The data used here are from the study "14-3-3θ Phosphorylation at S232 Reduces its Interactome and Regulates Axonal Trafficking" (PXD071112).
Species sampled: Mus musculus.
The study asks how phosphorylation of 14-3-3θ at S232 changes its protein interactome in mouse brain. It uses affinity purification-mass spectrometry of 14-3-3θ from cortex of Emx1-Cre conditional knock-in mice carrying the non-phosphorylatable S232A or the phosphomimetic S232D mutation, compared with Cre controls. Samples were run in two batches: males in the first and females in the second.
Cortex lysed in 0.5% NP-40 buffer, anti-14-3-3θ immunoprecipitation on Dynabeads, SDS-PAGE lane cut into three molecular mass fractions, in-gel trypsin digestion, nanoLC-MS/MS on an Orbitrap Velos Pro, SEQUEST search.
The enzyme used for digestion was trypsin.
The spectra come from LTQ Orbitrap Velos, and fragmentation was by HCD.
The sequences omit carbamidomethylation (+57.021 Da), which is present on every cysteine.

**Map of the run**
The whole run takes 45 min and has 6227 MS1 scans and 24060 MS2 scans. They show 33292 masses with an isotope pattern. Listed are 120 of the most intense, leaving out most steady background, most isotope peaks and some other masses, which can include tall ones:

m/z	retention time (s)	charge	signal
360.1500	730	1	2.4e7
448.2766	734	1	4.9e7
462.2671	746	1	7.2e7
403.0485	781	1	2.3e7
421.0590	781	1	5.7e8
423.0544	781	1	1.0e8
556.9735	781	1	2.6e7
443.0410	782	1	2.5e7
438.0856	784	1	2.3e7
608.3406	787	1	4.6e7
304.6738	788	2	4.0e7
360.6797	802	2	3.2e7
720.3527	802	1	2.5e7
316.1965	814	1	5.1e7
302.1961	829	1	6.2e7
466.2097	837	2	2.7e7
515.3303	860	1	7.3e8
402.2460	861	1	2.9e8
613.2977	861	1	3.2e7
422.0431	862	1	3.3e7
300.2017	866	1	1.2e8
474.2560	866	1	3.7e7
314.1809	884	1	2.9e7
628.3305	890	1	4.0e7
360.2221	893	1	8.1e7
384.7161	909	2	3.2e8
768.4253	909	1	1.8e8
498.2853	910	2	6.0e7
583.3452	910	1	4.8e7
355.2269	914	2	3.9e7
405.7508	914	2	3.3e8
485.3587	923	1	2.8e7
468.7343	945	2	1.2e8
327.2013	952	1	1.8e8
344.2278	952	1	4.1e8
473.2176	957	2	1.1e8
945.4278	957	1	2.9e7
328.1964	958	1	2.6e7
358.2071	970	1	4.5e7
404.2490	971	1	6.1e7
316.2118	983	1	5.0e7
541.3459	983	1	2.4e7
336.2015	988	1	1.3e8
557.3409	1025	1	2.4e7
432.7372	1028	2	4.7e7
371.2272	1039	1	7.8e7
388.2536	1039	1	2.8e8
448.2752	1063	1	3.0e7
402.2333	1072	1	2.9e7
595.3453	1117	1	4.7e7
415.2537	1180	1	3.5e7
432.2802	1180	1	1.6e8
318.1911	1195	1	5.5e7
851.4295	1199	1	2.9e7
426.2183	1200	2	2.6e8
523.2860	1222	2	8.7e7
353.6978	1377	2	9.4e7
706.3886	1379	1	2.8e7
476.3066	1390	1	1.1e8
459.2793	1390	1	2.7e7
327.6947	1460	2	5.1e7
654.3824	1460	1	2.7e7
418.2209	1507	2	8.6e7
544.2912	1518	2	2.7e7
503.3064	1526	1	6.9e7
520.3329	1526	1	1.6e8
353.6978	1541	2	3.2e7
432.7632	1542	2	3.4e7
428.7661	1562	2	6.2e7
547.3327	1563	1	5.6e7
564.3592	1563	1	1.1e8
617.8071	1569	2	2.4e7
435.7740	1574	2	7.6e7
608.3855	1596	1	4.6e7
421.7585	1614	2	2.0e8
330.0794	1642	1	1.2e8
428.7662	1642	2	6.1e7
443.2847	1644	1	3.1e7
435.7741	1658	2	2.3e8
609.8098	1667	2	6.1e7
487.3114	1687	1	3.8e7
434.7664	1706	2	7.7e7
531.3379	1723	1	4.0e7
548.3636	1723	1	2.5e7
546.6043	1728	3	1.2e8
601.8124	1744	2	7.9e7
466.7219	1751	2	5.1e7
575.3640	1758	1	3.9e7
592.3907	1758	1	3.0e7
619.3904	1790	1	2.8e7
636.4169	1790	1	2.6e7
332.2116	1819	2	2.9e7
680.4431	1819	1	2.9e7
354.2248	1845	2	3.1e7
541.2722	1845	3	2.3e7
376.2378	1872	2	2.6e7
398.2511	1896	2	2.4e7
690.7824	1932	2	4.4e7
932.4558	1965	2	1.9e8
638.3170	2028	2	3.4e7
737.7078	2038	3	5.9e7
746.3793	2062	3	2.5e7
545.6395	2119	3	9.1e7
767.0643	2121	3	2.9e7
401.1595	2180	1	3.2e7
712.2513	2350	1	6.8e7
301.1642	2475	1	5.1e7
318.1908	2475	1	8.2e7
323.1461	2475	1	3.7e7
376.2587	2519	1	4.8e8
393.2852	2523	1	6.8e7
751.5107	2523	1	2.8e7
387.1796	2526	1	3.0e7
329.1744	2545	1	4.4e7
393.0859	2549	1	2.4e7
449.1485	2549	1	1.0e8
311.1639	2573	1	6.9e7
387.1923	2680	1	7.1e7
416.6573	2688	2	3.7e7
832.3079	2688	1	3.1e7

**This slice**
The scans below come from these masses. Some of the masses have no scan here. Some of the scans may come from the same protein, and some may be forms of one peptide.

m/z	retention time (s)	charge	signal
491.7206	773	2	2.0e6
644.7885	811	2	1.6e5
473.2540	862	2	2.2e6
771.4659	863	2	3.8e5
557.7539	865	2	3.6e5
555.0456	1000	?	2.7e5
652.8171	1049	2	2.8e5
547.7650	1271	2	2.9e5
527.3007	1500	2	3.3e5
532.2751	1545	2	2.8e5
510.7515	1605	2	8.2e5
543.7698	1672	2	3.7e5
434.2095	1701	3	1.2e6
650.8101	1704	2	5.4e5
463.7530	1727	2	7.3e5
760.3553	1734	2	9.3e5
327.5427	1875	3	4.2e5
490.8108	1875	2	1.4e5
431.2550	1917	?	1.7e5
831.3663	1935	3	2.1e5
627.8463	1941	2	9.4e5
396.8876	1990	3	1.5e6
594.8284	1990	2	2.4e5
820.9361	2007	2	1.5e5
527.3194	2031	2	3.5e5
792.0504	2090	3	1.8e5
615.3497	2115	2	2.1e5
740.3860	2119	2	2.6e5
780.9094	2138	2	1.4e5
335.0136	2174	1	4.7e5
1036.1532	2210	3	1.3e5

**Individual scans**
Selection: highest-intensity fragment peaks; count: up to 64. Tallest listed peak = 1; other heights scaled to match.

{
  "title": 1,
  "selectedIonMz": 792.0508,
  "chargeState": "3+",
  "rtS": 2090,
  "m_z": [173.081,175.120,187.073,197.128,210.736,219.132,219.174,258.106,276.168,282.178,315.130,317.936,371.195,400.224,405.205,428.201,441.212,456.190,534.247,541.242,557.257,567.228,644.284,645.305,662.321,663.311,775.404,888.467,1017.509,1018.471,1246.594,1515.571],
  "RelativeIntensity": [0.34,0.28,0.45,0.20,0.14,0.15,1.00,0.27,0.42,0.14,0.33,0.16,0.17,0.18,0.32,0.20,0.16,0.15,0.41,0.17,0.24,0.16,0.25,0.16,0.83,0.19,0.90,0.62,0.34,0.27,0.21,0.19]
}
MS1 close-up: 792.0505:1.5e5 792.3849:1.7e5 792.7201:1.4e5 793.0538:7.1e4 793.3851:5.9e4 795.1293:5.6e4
Peaks accounted for:
| m/z | ion |
|---|---|
| 175.120 | y1 +R |
| 276.168 | y2 +T |
| 405.205 | y3 +E |
| 534.247 | y4 +E |
| 662.321 | y5 +Q |
| 775.404 | y6 +L |
| 888.467 | y7 +L |
| 1017.509 | y8 +E |
| 187.073 | b2 +DA |
| 258.106 | b3 +A |
| 315.130 | b4 +G |
| 557.257 | b6 +LE |
| 644.284 | b7 +S |
| 371.195 | int. QEL |
Matches:
1. DAAGLESQLQDTQELLQEETR [secure]

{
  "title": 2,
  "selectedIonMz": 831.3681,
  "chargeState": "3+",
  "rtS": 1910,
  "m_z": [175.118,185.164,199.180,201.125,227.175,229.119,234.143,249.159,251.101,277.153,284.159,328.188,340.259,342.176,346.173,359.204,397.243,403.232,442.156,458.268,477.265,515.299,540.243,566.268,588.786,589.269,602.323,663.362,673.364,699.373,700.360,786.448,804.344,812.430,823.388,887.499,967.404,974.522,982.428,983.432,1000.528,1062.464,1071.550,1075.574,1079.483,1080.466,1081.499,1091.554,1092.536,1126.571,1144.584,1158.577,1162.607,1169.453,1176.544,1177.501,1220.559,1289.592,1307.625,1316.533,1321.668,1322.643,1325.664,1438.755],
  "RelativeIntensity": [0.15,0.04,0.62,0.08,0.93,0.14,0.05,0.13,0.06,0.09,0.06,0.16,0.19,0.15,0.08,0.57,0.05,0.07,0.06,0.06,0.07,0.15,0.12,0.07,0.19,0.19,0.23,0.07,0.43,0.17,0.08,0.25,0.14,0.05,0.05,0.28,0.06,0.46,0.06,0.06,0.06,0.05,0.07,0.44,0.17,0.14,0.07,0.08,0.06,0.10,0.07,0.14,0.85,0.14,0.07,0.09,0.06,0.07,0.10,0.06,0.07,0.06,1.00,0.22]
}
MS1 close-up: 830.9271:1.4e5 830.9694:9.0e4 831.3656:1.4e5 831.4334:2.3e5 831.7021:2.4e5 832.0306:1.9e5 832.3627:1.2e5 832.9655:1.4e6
Peaks accounted for:
| m/z | ion |
|---|---|
| 234.143 | y2 +SK |
| 566.268 | y6 |
| 982.428 | y11 |
| 1079.483 | y12 +P |
| 540.243 | y12++ |
| 1176.544 | y13 +P |
| 588.786 | y13++ |
| 804.344 | b8 |
| 967.404 | b9 +Y |
| 1169.453 | b11 +SD |
| 1316.533 | b12 +F |
| 1062.464 | y12-NH3 |
| 983.432 | y11 isotope |
Matches:
1. KPGDGDSFYSDFPPGGSTNSASSSK [probable]

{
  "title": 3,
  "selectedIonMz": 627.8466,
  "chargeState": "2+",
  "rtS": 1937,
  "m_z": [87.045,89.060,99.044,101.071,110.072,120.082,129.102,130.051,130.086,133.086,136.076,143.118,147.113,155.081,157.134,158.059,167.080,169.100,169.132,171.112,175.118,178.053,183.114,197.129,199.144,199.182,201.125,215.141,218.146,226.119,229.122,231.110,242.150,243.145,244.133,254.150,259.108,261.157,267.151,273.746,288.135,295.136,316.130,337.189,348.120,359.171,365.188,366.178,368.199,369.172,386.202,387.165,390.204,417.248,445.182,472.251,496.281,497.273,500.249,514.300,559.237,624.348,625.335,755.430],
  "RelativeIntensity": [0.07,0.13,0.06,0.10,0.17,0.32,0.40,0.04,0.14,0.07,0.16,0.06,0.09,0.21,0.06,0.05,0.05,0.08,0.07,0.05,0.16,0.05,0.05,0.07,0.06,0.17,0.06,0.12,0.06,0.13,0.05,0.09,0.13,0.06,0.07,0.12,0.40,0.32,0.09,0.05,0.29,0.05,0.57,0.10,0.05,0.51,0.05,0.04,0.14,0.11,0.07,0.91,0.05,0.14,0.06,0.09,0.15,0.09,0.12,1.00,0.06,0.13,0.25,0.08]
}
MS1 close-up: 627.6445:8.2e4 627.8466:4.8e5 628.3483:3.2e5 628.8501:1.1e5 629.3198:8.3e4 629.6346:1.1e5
Peaks accounted for:
| m/z | ion |
|---|---|
| 147.113 | y1 +K |
| 261.157 | y2 +N |
| 417.248 | y4 +GV |
| 514.300 | y5 +P |
| 755.430 | y7 +LQ |
| 259.108 | b2 +[Gln->pyro-Glu]-QF |
| 316.130 | b3 +G |
| 387.165 | b4 +A |
| 500.249 | b5 +L |
| 129.102 | y1-H2O |
| 130.086 | y1-NH3 |
| 243.145 | y2-H2O |
| 244.133 | y2-NH3 |
| 497.273 | y5-NH3 |
| 625.335 | y6-NH3 |
| 231.110 | a2 |
| 288.135 | a3 |
| 359.171 | a4 |
| 155.081 | int. PG |
| 226.119 | int. QP |
| 242.150 | int. LQ |
| 254.150 | int. PGV |
| 101.071 | immonium Q |
| 120.082 | immonium F |
Matches:
1. [Gln->pyro-Glu]-QFGALLQPGVNK [secure]

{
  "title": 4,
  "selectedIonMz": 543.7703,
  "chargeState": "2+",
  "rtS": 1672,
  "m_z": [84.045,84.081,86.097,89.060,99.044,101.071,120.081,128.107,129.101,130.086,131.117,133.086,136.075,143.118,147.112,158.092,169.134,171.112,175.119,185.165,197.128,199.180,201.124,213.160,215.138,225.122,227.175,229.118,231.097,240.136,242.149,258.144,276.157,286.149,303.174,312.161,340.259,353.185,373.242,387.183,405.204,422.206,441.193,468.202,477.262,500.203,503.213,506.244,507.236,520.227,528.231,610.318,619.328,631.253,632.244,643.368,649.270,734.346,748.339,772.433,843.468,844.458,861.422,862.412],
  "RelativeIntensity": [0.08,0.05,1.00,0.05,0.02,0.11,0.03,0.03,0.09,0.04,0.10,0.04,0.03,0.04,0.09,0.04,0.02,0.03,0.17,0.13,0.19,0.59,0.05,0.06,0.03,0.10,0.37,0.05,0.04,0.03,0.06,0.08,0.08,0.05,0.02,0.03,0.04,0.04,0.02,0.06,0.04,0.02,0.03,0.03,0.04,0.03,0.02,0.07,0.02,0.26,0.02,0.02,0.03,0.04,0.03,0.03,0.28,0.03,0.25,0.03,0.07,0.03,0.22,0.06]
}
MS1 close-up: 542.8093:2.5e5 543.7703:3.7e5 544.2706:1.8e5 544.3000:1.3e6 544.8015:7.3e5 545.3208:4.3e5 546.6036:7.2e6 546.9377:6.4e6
Peaks accounted for:
| m/z | ion |
|---|---|
| 147.112 | y1 +K |
| 276.157 | y2 +E |
| 405.204 | y3 +E |
| 506.244 | y4 +T |
| 619.328 | y5 +L |
| 734.346 | y6 +D |
| 862.412 | y7 +Q |
| 225.122 | b2 +[Gln->pyro-Glu]-QL |
| 353.185 | b3 +Q |
| 468.202 | b4 +D |
| 129.101 | y1-H2O |
| 130.086 | y1-NH3 |
| 258.144 | y2-H2O |
| 387.183 | y3-H2O |
| 84.045 | a1 |
| 197.128 | a2 |
| 84.081 | immonium K-NH3 |
| 86.097 | immonium L/I |
| 101.071 | immonium Q |
Matches:
1. [Gln->pyro-Glu]-QLQDLTEEK [secure]
Probable second peptide in the scan: LIIVEGCQR, charge 2, m/z 544.30; its peaks: y1 175.119, b2 227.175, y2 303.174, b3 340.259, y4 520.227, y5 649.270, y6 748.339, y7 861.422

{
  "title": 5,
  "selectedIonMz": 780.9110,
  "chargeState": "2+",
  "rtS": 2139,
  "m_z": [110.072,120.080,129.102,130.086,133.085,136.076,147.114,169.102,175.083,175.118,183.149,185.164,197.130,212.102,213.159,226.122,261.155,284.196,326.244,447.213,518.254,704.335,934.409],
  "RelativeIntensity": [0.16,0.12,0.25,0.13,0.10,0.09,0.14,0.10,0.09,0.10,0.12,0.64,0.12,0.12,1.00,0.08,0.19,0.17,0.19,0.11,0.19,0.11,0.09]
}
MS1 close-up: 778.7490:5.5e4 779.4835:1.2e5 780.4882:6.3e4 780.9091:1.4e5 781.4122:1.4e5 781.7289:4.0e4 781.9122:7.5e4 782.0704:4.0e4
Peaks accounted for:
| m/z | ion |
|---|---|
| 147.114 | y1 +K |
| 261.155 | y2 +N |
| 447.213 | y4 +AD |
| 518.254 | y5 +A |
| 704.335 | y6 +W |
| 934.409 | y8 +ET |
| 213.159 | b2 +IV |
| 326.244 | b3 +L |
| 129.102 | y1-H2O |
| 130.086 | y1-NH3 |
| 185.164 | a2 |
| 284.196 | int. LVA |
Matches:
1. IVLVAMETWAADNK [probable]

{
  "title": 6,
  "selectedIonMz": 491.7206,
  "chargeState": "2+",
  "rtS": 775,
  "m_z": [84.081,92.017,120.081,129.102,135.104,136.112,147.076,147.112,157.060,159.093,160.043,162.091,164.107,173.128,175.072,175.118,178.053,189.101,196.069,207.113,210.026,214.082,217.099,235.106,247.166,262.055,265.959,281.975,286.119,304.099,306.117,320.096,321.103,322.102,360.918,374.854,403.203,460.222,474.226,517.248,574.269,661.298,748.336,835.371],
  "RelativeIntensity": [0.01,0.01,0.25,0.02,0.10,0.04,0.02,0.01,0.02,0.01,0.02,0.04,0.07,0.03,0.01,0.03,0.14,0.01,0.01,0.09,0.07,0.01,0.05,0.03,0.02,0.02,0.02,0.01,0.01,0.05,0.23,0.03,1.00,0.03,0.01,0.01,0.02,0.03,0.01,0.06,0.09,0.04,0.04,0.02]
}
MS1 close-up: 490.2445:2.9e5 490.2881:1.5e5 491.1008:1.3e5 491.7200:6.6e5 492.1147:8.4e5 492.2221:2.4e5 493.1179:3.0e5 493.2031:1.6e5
Peaks accounted for:
| m/z | ion |
|---|---|
| 175.118 | y1 +R |
| 403.203 | y5 |
| 460.222 | y6 +G |
| 517.248 | y7 +G |
| 574.269 | y8 +G |
| 661.298 | y9 +S |
| 748.336 | y10 +S |
| 835.371 | y11 +S |
| 235.106 | b2 +FS |
| 217.099 | b2-H2O |
| 207.113 | a2 |
| 120.081 | immonium F |
Matches:
1. FSSSGGGGGGGR [secure]

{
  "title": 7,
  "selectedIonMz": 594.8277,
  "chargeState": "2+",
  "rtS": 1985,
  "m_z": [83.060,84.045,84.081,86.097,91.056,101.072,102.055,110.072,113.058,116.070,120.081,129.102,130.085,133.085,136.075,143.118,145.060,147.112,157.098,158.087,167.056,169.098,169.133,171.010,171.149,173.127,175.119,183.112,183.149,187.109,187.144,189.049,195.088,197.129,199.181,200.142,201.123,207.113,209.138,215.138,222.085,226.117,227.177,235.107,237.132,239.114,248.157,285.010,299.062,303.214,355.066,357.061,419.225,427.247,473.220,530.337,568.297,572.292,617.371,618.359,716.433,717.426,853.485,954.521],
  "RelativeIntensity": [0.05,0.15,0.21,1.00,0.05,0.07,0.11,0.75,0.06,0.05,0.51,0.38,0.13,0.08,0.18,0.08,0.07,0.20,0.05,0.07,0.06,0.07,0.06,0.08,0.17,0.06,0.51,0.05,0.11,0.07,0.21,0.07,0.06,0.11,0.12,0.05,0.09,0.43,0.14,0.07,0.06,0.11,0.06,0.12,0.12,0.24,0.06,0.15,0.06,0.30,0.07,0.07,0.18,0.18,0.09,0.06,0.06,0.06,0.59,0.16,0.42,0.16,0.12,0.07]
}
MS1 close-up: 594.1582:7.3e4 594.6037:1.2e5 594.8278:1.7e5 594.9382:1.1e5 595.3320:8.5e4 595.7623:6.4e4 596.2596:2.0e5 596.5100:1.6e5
Peaks accounted for:
| m/z | ion |
|---|---|
| 175.119 | y1 +R |
| 303.214 | y2 +K |
| 530.337 | y4 +IN |
| 617.371 | y5 +S |
| 716.433 | y6 +V |
| 853.485 | y7 +H |
| 427.247 | y7++ |
| 235.107 | b2 +SF |
| 473.220 | b4 +TH |
| 572.292 | b5 +V |
| 207.113 | a2 |
| 169.098 | int. VS-H2O |
| 173.127 | int. SI-CO |
| 183.112 | int. SI-H2O |
| 187.109 | int. VS |
| 201.123 | int. SI |
| 209.138 | int. HV-CO |
| 237.132 | int. HV |
| 239.114 | int. TH |
| 84.081 | immonium K-NH3 |
| 86.097 | immonium L/I |
| 110.072 | immonium H |
| 120.081 | immonium F |
Matches:
1. SFTHVSINKR [secure]

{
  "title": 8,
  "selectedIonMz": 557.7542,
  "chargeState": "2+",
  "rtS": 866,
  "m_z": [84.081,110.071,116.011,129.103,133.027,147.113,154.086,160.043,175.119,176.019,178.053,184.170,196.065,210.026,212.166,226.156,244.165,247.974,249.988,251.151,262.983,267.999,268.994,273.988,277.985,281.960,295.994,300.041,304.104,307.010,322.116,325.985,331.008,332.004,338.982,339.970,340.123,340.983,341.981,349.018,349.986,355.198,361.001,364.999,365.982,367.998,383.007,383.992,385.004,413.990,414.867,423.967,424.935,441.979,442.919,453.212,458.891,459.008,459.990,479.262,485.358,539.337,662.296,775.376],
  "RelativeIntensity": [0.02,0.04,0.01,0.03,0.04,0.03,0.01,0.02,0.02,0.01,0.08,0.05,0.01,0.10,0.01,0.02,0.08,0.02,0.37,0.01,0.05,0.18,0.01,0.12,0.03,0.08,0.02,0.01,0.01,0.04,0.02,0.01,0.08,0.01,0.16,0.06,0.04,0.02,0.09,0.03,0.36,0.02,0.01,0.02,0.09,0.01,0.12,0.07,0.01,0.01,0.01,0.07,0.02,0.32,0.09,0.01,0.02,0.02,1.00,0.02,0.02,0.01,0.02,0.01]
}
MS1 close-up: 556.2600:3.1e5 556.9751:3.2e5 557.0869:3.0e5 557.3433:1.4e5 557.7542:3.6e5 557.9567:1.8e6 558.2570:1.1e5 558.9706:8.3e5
Peaks accounted for:
| m/z | ion |
|---|---|
| 147.113 | y1 +K |
| 244.165 | y2 +P |
| 662.296 | y6 |
| 775.376 | y7 +L |
| 340.123 | b3 +DSH |
| 453.212 | b4 +L |
| 129.103 | y1-H2O |
| 226.156 | y2-H2O |
| 355.198 | y3-H2O |
| 322.116 | b3-H2O |
| 84.081 | immonium K-NH3 |
| 110.071 | immonium H |
Matches:
1. DSHLSSDEPK [uncertain]

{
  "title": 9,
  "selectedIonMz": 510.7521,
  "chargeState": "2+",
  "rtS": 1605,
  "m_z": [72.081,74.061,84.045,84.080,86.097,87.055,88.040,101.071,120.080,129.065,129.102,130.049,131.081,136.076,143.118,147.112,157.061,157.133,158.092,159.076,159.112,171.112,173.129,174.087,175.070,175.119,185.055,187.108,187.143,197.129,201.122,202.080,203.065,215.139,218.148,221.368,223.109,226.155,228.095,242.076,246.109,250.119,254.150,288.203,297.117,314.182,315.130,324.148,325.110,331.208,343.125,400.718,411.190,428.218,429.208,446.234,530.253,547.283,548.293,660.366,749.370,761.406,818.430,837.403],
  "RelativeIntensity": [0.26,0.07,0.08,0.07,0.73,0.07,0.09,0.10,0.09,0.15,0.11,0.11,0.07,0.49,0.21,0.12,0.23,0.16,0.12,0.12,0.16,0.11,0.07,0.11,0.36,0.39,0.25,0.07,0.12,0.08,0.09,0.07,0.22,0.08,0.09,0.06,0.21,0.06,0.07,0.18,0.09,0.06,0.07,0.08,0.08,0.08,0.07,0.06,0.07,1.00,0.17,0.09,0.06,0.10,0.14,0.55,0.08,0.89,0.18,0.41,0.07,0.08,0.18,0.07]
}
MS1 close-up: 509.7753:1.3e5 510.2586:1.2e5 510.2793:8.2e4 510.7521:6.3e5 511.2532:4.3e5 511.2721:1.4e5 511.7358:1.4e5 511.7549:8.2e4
Peaks accounted for:
| m/z | ion |
|---|---|
| 175.119 | y1 +R |
| 288.203 | y2 +L |
| 157.061 | b1 +[Acetyl]-N |
| 228.095 | b2 +A |
| 343.125 | b3 +D |
| 158.092 | y1-NH3 |
| 325.110 | b3-H2O |
| 129.065 | a1 |
| 315.130 | a3 |
| 84.080 | immonium K-NH3 |
| 86.097 | immonium L/I |
| 87.055 | immonium N |
| 88.040 | immonium D |
Matches:
1. [Acetyl]-NADMMKLR [outside chance]

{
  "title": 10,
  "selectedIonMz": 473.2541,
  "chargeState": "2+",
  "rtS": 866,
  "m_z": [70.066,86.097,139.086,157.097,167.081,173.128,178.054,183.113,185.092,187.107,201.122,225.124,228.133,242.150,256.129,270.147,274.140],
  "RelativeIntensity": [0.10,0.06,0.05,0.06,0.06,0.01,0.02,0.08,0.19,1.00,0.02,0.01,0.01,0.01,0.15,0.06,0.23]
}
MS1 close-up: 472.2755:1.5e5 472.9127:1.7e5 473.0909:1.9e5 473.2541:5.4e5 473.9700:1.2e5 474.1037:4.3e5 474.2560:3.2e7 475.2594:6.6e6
Peaks accounted for: none made
Matches: no peptide assigned

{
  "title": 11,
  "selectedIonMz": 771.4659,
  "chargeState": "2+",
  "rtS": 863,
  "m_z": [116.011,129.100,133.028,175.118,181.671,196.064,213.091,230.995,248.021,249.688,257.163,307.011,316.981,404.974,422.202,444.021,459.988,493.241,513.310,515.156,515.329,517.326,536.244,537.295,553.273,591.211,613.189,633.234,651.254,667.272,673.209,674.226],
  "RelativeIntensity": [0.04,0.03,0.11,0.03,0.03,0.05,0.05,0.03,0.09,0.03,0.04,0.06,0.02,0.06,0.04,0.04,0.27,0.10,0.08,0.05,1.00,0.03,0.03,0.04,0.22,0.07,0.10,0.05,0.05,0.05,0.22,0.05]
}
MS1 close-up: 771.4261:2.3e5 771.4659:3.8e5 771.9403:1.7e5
Peaks accounted for: none made
Matches: not identified

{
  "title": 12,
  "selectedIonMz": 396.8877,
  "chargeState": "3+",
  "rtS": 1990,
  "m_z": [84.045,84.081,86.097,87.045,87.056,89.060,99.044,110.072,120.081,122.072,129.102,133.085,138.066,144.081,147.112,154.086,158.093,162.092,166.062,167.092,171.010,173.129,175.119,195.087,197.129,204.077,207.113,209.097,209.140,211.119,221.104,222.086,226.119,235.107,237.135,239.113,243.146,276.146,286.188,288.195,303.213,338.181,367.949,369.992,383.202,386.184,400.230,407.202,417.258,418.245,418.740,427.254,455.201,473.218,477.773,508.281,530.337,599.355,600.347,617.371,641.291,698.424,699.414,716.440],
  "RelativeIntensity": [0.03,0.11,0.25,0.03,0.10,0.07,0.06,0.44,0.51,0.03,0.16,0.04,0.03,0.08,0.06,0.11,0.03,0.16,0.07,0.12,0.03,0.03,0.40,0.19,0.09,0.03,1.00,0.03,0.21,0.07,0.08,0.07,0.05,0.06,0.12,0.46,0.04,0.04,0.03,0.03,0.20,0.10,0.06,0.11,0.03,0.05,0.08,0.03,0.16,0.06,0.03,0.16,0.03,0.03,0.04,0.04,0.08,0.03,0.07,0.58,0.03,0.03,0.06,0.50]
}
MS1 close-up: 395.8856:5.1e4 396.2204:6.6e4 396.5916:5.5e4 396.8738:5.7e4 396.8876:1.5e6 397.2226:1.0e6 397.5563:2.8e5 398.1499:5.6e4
The same neutral mass as scan 7, at another charge and at about the same time. Recurring here: that scan's b2, b4, y1, y2, y4, y5, y6 and y7++.
Peaks accounted for:
| m/z | ion |
|---|---|
| 175.119 | y1 +R |
| 303.213 | y2 +K |
| 417.258 | y3 +N |
| 530.337 | y4 +I |
| 617.371 | y5 +S |
| 716.440 | y6 +V |
| 427.254 | y7++ +H |
| 477.773 | y8++ +T |
| 235.107 | b2 +SF |
| 473.218 | b4 +TH |
| 158.093 | y1-NH3 |
| 286.188 | y2-NH3 |
| 400.230 | y3-NH3 |
| 599.355 | y5-H2O |
| 600.347 | y5-NH3 |
| 698.424 | y6-H2O |
| 699.414 | y6-NH3 |
| 418.245 | y7-H2O++ |
| 418.740 | y7-NH3++ |
| 455.201 | b4-H2O |
| 207.113 | a2 |
| 209.140 | int. HV-CO |
| 211.119 | int. TH-CO |
| 221.104 | int. TH-H2O |
| 237.135 | int. HV |
| 239.113 | int. TH |
| 243.146 | int. NK |
| 338.181 | int. THV |
| 386.184 | int. FTH |
| 84.081 | immonium K-NH3 |
| 86.097 | immonium L/I |
| 87.056 | immonium N |
| 110.072 | immonium H |
| 120.081 | immonium F |
Matches:
1. SFTHVSINKR [secure]

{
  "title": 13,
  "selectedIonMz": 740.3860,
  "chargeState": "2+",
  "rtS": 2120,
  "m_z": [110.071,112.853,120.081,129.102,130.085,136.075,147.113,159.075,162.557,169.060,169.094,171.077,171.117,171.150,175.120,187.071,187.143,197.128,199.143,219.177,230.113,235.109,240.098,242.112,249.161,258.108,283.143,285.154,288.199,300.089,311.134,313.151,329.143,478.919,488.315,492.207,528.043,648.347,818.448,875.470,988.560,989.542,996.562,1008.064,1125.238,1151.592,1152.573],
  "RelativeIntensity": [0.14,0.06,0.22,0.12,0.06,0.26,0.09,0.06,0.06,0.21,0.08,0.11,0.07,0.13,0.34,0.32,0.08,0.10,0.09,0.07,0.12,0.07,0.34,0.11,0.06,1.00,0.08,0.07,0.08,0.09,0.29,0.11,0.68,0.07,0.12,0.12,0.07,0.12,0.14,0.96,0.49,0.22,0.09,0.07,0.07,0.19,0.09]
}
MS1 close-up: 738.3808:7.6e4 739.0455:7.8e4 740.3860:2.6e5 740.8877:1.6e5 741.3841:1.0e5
Peaks accounted for:
| m/z | ion |
|---|---|
| 175.120 | y1 +R |
| 288.199 | y2 +L |
| 488.315 | y4 +SL |
| 648.347 | y5 +C |
| 818.448 | y7 +GI |
| 875.470 | y8 +G |
| 988.560 | y9 +I |
| 187.071 | b2 +[Acetyl]-SG |
| 258.108 | b3 +A |
| 329.143 | b4 +A |
| 492.207 | b5 +Y |
| 169.060 | b2-H2O |
| 240.098 | b3-H2O |
| 311.134 | b4-H2O |
| 159.075 | a2 |
| 230.113 | a3 |
| 235.109 | int. AY |
| 136.075 | immonium Y |
Matches:
1. [Acetyl]-SGAAYIGGICSLLR [probable]

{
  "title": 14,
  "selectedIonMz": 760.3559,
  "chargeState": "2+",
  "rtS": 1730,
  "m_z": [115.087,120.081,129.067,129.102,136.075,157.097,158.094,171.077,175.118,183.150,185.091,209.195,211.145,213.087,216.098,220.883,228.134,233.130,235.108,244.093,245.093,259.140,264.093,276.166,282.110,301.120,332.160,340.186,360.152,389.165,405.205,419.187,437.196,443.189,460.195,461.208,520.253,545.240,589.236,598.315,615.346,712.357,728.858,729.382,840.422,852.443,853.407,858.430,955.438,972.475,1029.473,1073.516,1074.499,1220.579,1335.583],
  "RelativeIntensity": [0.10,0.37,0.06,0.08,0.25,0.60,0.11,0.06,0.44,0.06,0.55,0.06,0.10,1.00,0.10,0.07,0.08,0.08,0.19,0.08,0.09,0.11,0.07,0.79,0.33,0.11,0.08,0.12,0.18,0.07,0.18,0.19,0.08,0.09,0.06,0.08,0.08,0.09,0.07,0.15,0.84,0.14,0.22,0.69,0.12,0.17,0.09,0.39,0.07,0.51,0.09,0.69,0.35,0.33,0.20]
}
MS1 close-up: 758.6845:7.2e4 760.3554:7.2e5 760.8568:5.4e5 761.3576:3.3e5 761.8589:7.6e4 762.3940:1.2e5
Peaks accounted for:
| m/z | ion |
|---|---|
| 175.118 | y1 +R |
| 276.166 | y2 +T |
| 405.205 | y3 +E |
| 615.346 | y5 +PL |
| 729.382 | y6 +N |
| 858.430 | y7 +E |
| 972.475 | y8 +N |
| 1073.516 | y9 +T |
| 1220.579 | y10 +F |
| 185.091 | b2 +SP |
| 158.094 | y1-NH3 |
| 259.140 | y2-NH3 |
| 598.315 | y5-NH3 |
| 712.357 | y6-NH3 |
| 840.422 | y7-H2O |
| 955.438 | y8-NH3 |
| 282.110 | b3-H2O |
| 157.097 | a2 |
| 183.150 | int. PL-CO |
| 211.145 | int. PL |
| 213.087 | int. PD |
| 216.098 | int. TN |
| 244.093 | int. NE |
| 340.186 | int. PLE |
| 360.152 | int. PDF |
| 120.081 | immonium F |
Matches:
1. SPDFTNENPLETR [secure]

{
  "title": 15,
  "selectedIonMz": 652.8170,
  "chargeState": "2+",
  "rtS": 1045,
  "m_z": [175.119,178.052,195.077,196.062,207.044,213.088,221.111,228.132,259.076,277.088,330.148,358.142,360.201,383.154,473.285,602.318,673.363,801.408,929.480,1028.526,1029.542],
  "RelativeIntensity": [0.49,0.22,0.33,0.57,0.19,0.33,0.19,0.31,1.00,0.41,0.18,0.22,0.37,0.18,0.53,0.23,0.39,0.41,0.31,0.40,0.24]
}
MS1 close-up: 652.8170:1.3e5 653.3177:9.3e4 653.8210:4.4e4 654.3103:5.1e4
Peaks accounted for:
| m/z | ion |
|---|---|
| 175.119 | y1 +R |
| 360.201 | y3 +GQ |
| 473.285 | y4 +L |
| 602.318 | y5 +E |
| 673.363 | y6 +A |
| 929.480 | y8 +QQ |
| 277.088 | b2 +EM[Oxidation] |
| 213.088 | b2-CH4SO |
| 259.076 | b2-H2O |
| 358.142 | b3-H2O |
| 228.132 | int. VQ |
Matches:
1. EM[Oxidation]VQQAELGQR [secure]

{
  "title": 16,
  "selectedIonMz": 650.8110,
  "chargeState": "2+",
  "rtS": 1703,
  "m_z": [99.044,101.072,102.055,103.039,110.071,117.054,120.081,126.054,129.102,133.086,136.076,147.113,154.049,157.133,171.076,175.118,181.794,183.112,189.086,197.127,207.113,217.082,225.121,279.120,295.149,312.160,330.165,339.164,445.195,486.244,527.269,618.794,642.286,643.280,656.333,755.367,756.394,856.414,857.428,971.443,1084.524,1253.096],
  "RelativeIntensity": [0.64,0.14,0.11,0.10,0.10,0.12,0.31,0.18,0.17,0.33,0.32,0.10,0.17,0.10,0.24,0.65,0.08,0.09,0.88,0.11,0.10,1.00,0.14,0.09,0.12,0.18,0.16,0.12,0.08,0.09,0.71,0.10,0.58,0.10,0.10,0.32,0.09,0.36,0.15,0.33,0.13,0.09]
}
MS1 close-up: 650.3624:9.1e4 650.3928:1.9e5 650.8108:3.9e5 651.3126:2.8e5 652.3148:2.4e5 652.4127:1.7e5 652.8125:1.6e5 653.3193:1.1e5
Peaks accounted for:
| m/z | ion |
|---|---|
| 175.118 | y1 +R |
| 527.269 | y4 +SQH |
| 642.286 | y5 +D |
| 755.367 | y6 +I |
| 856.414 | y7 +T |
| 971.443 | y8 +D |
| 1084.524 | y9 +L |
| 217.082 | b2 +SE |
| 330.165 | b3 +L |
| 445.195 | b4 +D |
| 295.149 | y2-NH3 |
| 312.160 | b3-H2O |
| 189.086 | a2 |
| 102.055 | immonium E |
| 110.071 | immonium H |
Matches:
1. SELDTIDSQHR [secure]

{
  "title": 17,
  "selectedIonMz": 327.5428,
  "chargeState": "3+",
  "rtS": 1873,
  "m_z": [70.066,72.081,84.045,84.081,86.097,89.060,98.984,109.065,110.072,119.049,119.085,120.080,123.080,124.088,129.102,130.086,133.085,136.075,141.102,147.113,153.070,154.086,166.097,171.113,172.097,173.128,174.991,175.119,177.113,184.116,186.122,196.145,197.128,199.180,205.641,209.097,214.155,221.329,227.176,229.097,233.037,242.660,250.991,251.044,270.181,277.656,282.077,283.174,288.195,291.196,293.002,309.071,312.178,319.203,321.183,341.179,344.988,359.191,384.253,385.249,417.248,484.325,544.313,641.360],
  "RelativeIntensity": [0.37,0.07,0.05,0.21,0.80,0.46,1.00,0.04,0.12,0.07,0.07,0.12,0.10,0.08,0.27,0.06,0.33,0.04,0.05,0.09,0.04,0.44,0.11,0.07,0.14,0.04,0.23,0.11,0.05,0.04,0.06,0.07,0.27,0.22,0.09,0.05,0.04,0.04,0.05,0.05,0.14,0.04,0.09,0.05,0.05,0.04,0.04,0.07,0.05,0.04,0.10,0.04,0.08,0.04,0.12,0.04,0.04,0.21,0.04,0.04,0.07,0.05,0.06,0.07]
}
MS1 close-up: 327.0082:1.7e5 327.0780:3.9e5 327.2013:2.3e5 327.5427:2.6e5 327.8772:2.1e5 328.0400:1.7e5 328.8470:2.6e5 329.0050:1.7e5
Peaks accounted for:
| m/z | ion |
|---|---|
| 147.113 | y1 +K |
| 359.191 | y3 +PD |
| 544.313 | y5 +GK |
| 641.360 | y6 +P |
| 321.183 | y6++ |
| 227.176 | b2 +LL |
| 129.102 | y1-H2O |
| 130.086 | y1-NH3 |
| 341.179 | y3-H2O |
| 312.178 | y6-H2O++ |
| 199.180 | a2 |
| 283.174 | int. PGK |
| 70.066 | immonium P |
| 84.081 | immonium K-NH3 |
| 86.097 | immonium L/I |
Matches:
1. LLLPGKPDK [secure]

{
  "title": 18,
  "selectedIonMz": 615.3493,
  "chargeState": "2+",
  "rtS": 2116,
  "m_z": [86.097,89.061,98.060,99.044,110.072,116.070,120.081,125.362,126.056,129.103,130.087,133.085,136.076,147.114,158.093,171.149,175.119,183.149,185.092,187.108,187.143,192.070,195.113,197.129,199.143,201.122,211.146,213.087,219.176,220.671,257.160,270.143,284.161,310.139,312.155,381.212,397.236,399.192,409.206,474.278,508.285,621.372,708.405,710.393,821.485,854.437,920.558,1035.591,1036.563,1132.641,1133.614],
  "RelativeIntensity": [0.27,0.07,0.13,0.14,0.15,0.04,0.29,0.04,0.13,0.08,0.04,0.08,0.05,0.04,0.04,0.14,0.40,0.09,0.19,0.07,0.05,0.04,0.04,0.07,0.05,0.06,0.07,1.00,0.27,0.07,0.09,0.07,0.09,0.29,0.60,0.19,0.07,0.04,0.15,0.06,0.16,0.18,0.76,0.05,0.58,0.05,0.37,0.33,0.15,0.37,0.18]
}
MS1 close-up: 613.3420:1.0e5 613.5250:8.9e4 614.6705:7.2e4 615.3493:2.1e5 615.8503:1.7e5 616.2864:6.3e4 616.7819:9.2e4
Peaks accounted for:
| m/z | ion |
|---|---|
| 175.119 | y1 +R |
| 508.285 | y4 +SFV |
| 621.372 | y5 +L |
| 708.405 | y6 +S |
| 821.485 | y7 +I |
| 920.558 | y8 +V |
| 1035.591 | y9 +D |
| 1132.641 | y10 +P |
| 195.113 | b2 +PP |
| 310.139 | b3 +D |
| 409.206 | b4 +V |
| 158.093 | y1-NH3 |
| 257.160 | y2-NH3 |
| 381.212 | a4 |
| 185.092 | int. PD-CO |
| 201.122 | int. IS |
| 213.087 | int. PD |
| 312.155 | int. PDV |
| 86.097 | immonium L/I |
| 120.081 | immonium F |
Matches:
1. PPDVISLSFVR [secure]

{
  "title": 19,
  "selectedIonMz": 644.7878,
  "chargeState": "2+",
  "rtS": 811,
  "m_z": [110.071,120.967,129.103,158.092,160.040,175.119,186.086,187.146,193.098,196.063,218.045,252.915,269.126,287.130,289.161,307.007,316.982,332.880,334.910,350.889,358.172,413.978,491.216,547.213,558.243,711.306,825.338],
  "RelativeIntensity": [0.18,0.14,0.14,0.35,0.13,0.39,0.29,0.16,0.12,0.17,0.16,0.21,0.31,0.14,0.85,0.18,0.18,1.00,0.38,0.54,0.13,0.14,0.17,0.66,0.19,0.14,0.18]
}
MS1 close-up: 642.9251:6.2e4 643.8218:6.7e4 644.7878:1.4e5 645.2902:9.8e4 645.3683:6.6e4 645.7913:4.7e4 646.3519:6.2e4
Peaks accounted for:
| m/z | ion |
|---|---|
| 175.119 | y1 +R |
| 289.161 | y2 +N |
| 491.216 | y4 +SD |
| 186.086 | b2 +NA |
| 287.130 | b3 +T |
| 269.126 | b3-H2O |
| 158.092 | a2 |
| 110.071 | immonium H |
Matches:
1. NATLNHM[Oxidation]SDNR [secure]

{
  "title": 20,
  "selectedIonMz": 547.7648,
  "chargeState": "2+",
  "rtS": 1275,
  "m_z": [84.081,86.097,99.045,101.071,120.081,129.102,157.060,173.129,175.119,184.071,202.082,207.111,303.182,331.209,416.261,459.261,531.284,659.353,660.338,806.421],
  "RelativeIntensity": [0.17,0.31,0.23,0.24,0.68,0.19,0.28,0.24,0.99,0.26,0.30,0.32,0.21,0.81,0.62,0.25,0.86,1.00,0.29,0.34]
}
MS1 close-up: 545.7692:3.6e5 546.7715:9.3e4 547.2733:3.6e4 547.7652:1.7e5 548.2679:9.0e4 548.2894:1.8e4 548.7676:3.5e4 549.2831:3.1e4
Peaks accounted for:
| m/z | ion |
|---|---|
| 175.119 | y1 +R |
| 303.182 | y2 +Q |
| 416.261 | y3 +I |
| 531.284 | y4 +D |
| 659.353 | y5 +Q |
| 806.421 | y6 +F |
| 202.082 | b3 +GGS |
| 184.071 | b3-H2O |
| 86.097 | immonium L/I |
| 101.071 | immonium Q |
| 120.081 | immonium F |
Matches:
1. GGSSFQDIQR [secure]

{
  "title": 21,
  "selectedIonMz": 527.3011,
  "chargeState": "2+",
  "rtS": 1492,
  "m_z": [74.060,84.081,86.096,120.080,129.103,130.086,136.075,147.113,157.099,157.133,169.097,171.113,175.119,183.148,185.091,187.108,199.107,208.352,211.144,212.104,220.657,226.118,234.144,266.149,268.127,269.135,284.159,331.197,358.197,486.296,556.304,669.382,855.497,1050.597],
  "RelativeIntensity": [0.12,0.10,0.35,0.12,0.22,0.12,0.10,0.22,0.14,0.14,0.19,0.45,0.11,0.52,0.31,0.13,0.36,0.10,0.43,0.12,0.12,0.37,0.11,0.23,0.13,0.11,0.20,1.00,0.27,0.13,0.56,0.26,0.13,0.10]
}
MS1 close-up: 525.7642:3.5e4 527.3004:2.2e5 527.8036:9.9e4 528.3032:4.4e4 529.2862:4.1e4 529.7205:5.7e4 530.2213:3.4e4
Peaks accounted for:
| m/z | ion |
|---|---|
| 147.113 | y1 +K |
| 234.144 | y2 +S |
| 331.197 | y3 +P |
| 556.304 | y5 +PQ |
| 669.382 | y6 +L |
| 855.497 | y8 +SV |
| 199.107 | b2 +TP |
| 129.103 | y1-H2O |
| 130.086 | y1-NH3 |
| 268.127 | b3-H2O |
| 74.060 | a1 |
| 171.113 | a2 |
| 157.099 | int. PS-CO |
| 169.097 | int. SV-H2O |
| 183.148 | int. LP-CO |
| 185.091 | int. PS |
| 187.108 | int. SV |
| 211.144 | int. LP |
| 226.118 | int. PQ |
| 266.149 | int. PSV-H2O |
| 284.159 | int. PSV |
| 84.081 | immonium K-NH3 |
| 86.096 | immonium L/I |
Matches:
1. TPSVLPQPSK [secure]

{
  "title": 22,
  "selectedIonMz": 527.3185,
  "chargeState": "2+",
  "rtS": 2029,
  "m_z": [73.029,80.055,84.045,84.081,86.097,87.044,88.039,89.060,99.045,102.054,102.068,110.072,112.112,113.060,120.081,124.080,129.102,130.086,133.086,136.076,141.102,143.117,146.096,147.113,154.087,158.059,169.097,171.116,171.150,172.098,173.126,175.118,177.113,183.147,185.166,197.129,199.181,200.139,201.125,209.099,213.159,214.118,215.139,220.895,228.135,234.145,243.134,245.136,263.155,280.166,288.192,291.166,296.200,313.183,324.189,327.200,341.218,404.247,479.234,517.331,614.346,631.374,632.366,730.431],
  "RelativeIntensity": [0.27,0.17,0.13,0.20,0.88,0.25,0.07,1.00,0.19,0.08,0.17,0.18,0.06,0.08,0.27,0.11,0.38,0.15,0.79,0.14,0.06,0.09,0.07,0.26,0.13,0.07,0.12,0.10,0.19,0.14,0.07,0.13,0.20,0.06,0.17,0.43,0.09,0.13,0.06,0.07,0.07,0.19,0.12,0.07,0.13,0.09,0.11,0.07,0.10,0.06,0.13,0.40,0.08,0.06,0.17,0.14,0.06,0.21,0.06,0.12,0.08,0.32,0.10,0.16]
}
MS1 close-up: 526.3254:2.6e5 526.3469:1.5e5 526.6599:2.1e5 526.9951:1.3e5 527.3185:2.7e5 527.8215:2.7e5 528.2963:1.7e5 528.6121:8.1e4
Peaks accounted for:
| m/z | ion |
|---|---|
| 147.113 | y1 +K |
| 234.145 | y2 +S |
| 291.166 | y3 +G |
| 404.247 | y4 +L |
| 517.331 | y5 +L |
| 631.374 | y6 +N |
| 324.189 | b3 +[Gln->pyro-Glu]-QIV |
| 129.102 | y1-H2O |
| 130.086 | y1-NH3 |
| 614.346 | y6-NH3 |
| 632.366 | b6-H2O |
| 84.045 | a1 |
| 197.129 | a2 |
| 296.200 | a3 |
| 313.183 | int. VVN |
| 327.200 | int. VNL |
| 341.218 | int. NLL |
| 84.081 | immonium K-NH3 |
| 86.097 | immonium L/I |
Matches:
1. [Gln->pyro-Glu]-QIVVNLLGSK [secure]

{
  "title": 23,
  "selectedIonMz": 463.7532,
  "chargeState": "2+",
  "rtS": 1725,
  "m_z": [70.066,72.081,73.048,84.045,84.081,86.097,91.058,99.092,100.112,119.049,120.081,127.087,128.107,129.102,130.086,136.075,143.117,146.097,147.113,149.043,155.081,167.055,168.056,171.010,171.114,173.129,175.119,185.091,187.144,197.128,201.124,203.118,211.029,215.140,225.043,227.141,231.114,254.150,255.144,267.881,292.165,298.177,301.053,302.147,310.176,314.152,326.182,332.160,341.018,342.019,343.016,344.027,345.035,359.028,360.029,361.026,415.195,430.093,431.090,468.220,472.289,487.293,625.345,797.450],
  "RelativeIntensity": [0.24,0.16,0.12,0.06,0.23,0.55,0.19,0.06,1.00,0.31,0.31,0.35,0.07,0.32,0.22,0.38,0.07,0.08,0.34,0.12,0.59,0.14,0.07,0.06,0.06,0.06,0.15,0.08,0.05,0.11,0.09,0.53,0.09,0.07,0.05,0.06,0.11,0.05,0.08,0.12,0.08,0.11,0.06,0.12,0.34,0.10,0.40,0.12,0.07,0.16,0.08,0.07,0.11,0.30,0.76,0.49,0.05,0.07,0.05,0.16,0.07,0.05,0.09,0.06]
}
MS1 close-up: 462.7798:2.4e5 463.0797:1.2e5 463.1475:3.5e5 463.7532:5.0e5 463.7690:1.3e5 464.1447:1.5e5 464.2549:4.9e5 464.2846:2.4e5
Peaks accounted for:
| m/z | ion |
|---|---|
| 147.113 | y1 +K |
| 310.176 | y2 +Y |
| 625.345 | y5 +TTI |
| 155.081 | b2 +[Delta:H(2)C(2)]-AG |
| 302.147 | b3 +F |
| 129.102 | y1-H2O |
| 130.086 | y1-NH3 |
| 292.165 | y2-H2O |
| 70.066 | a1 |
| 127.087 | a2 |
| 84.081 | immonium K-NH3 |
| 86.097 | immonium L/I |
| 120.081 | immonium F |
| 136.075 | immonium Y |
Matches:
1. [Delta:H(2)C(2)]-AGFTTIYK [probable]

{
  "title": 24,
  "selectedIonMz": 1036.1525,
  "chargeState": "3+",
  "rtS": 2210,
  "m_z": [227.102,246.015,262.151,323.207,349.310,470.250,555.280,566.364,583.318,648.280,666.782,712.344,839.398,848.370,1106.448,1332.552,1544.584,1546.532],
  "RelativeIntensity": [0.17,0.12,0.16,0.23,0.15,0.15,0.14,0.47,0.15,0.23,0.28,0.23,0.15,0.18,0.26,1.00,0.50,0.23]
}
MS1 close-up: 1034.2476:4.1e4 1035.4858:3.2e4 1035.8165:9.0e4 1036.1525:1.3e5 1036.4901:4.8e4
Peaks accounted for:
| m/z | ion |
|---|---|
| 262.151 | y2 +SR |
| 848.370 | y8 |
| 1106.448 | y10 +EE |
| 1332.552 | y12 +PE |
| 666.782 | y12++ |
Matches:
1. SFPVAAPVLCIEYIPDPEEEAEGAEESR at M+2 [uncertain]

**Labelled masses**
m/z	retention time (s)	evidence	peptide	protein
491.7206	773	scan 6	FSSSGGGGGGGR	KRT9 of Homo sapiens (or a close relative), a contaminant
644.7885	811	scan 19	NATLNHM[Oxidation]SDNR	Bltp3b
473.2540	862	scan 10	unknown	-
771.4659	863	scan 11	unknown	-
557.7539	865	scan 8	DSHLSSDEPK (only a guess)	Slc1a2, if the peptide is right
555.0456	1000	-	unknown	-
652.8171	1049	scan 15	EM[Oxidation]VQQAELGQR	Hcn2
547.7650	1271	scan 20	GGSSFQDIQR	Lgi1
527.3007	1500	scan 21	TPSVLPQPSK	Bltp3b
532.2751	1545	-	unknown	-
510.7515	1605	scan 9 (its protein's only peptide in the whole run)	[Acetyl]-NADMMKLR (only a guess)	C4b, if the peptide is right (rests on one peptide)
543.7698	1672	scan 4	[Gln->pyro-Glu]-QLQDLTEEK	Erc2
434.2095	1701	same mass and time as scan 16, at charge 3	SELDTIDSQHR	Slc1a2
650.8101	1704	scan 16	SELDTIDSQHR	Slc1a2
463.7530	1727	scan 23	[Delta:H(2)C(2)]-AGFTTIYK	Lgi1
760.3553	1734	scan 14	SPDFTNENPLETR	Atp1a1
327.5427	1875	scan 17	LLLPGKPDK	Arhgef10l
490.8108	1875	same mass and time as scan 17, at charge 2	LLLPGKPDK	Arhgef10l
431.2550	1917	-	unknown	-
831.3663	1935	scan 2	KPGDGDSFYSDFPPGGSTNSASSSK	Adam22
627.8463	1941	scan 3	[Gln->pyro-Glu]-QFGALLQPGVNK	Hcn2
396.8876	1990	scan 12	SFTHVSINKR	Lgi1
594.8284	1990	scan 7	SFTHVSINKR	Lgi1
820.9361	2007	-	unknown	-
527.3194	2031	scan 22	[Gln->pyro-Glu]-QIVVNLLGSK	Synj1
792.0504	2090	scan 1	DAAGLESQLQDTQELLQEETR	Myh10
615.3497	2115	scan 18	PPDVISLSFVR	Lgi1
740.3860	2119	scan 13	[Acetyl]-SGAAYIGGICSLLR	Adam22
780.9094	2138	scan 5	IVLVAMETWAADNK	Adam22
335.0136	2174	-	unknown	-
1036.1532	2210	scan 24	SFPVAAPVLCIEYIPDPEEEAEGAEESR at M+2 (uncertain)	Arhgef10l, if the peptide is right

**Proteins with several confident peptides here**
- Scans 2, 5 and 13: 3 peptides of Disintegrin and metalloproteinase domain-containing protein 22 (Adam22, Q9R1V6). These scans cover residues 283-296, 338-351 and 775-799 of its 904 residues.
- Scans 3 and 15: 2 peptides of Potassium/sodium hyperpolarization-activated cyclic nucleotide-gated channel 2 (Hcn2, O88703). These scans cover residues 139-150 and 673-683 of its 863 residues.
- Scans 7, 12, 18, 20 and 23: 4 peptides of Leucine-rich glioma-inactivated protein 1 (Lgi1, Q9JIA1). These scans cover residues 66-76, 354-361, 461-470 and 524-533 of its 557 residues.
- Scans 19 and 21: 2 peptides of Bridge-like lipid transfer protein family member 3B (Bltp3b, A2RSJ4). These scans cover residues 441-450 and 921-931 of its 1457 residues.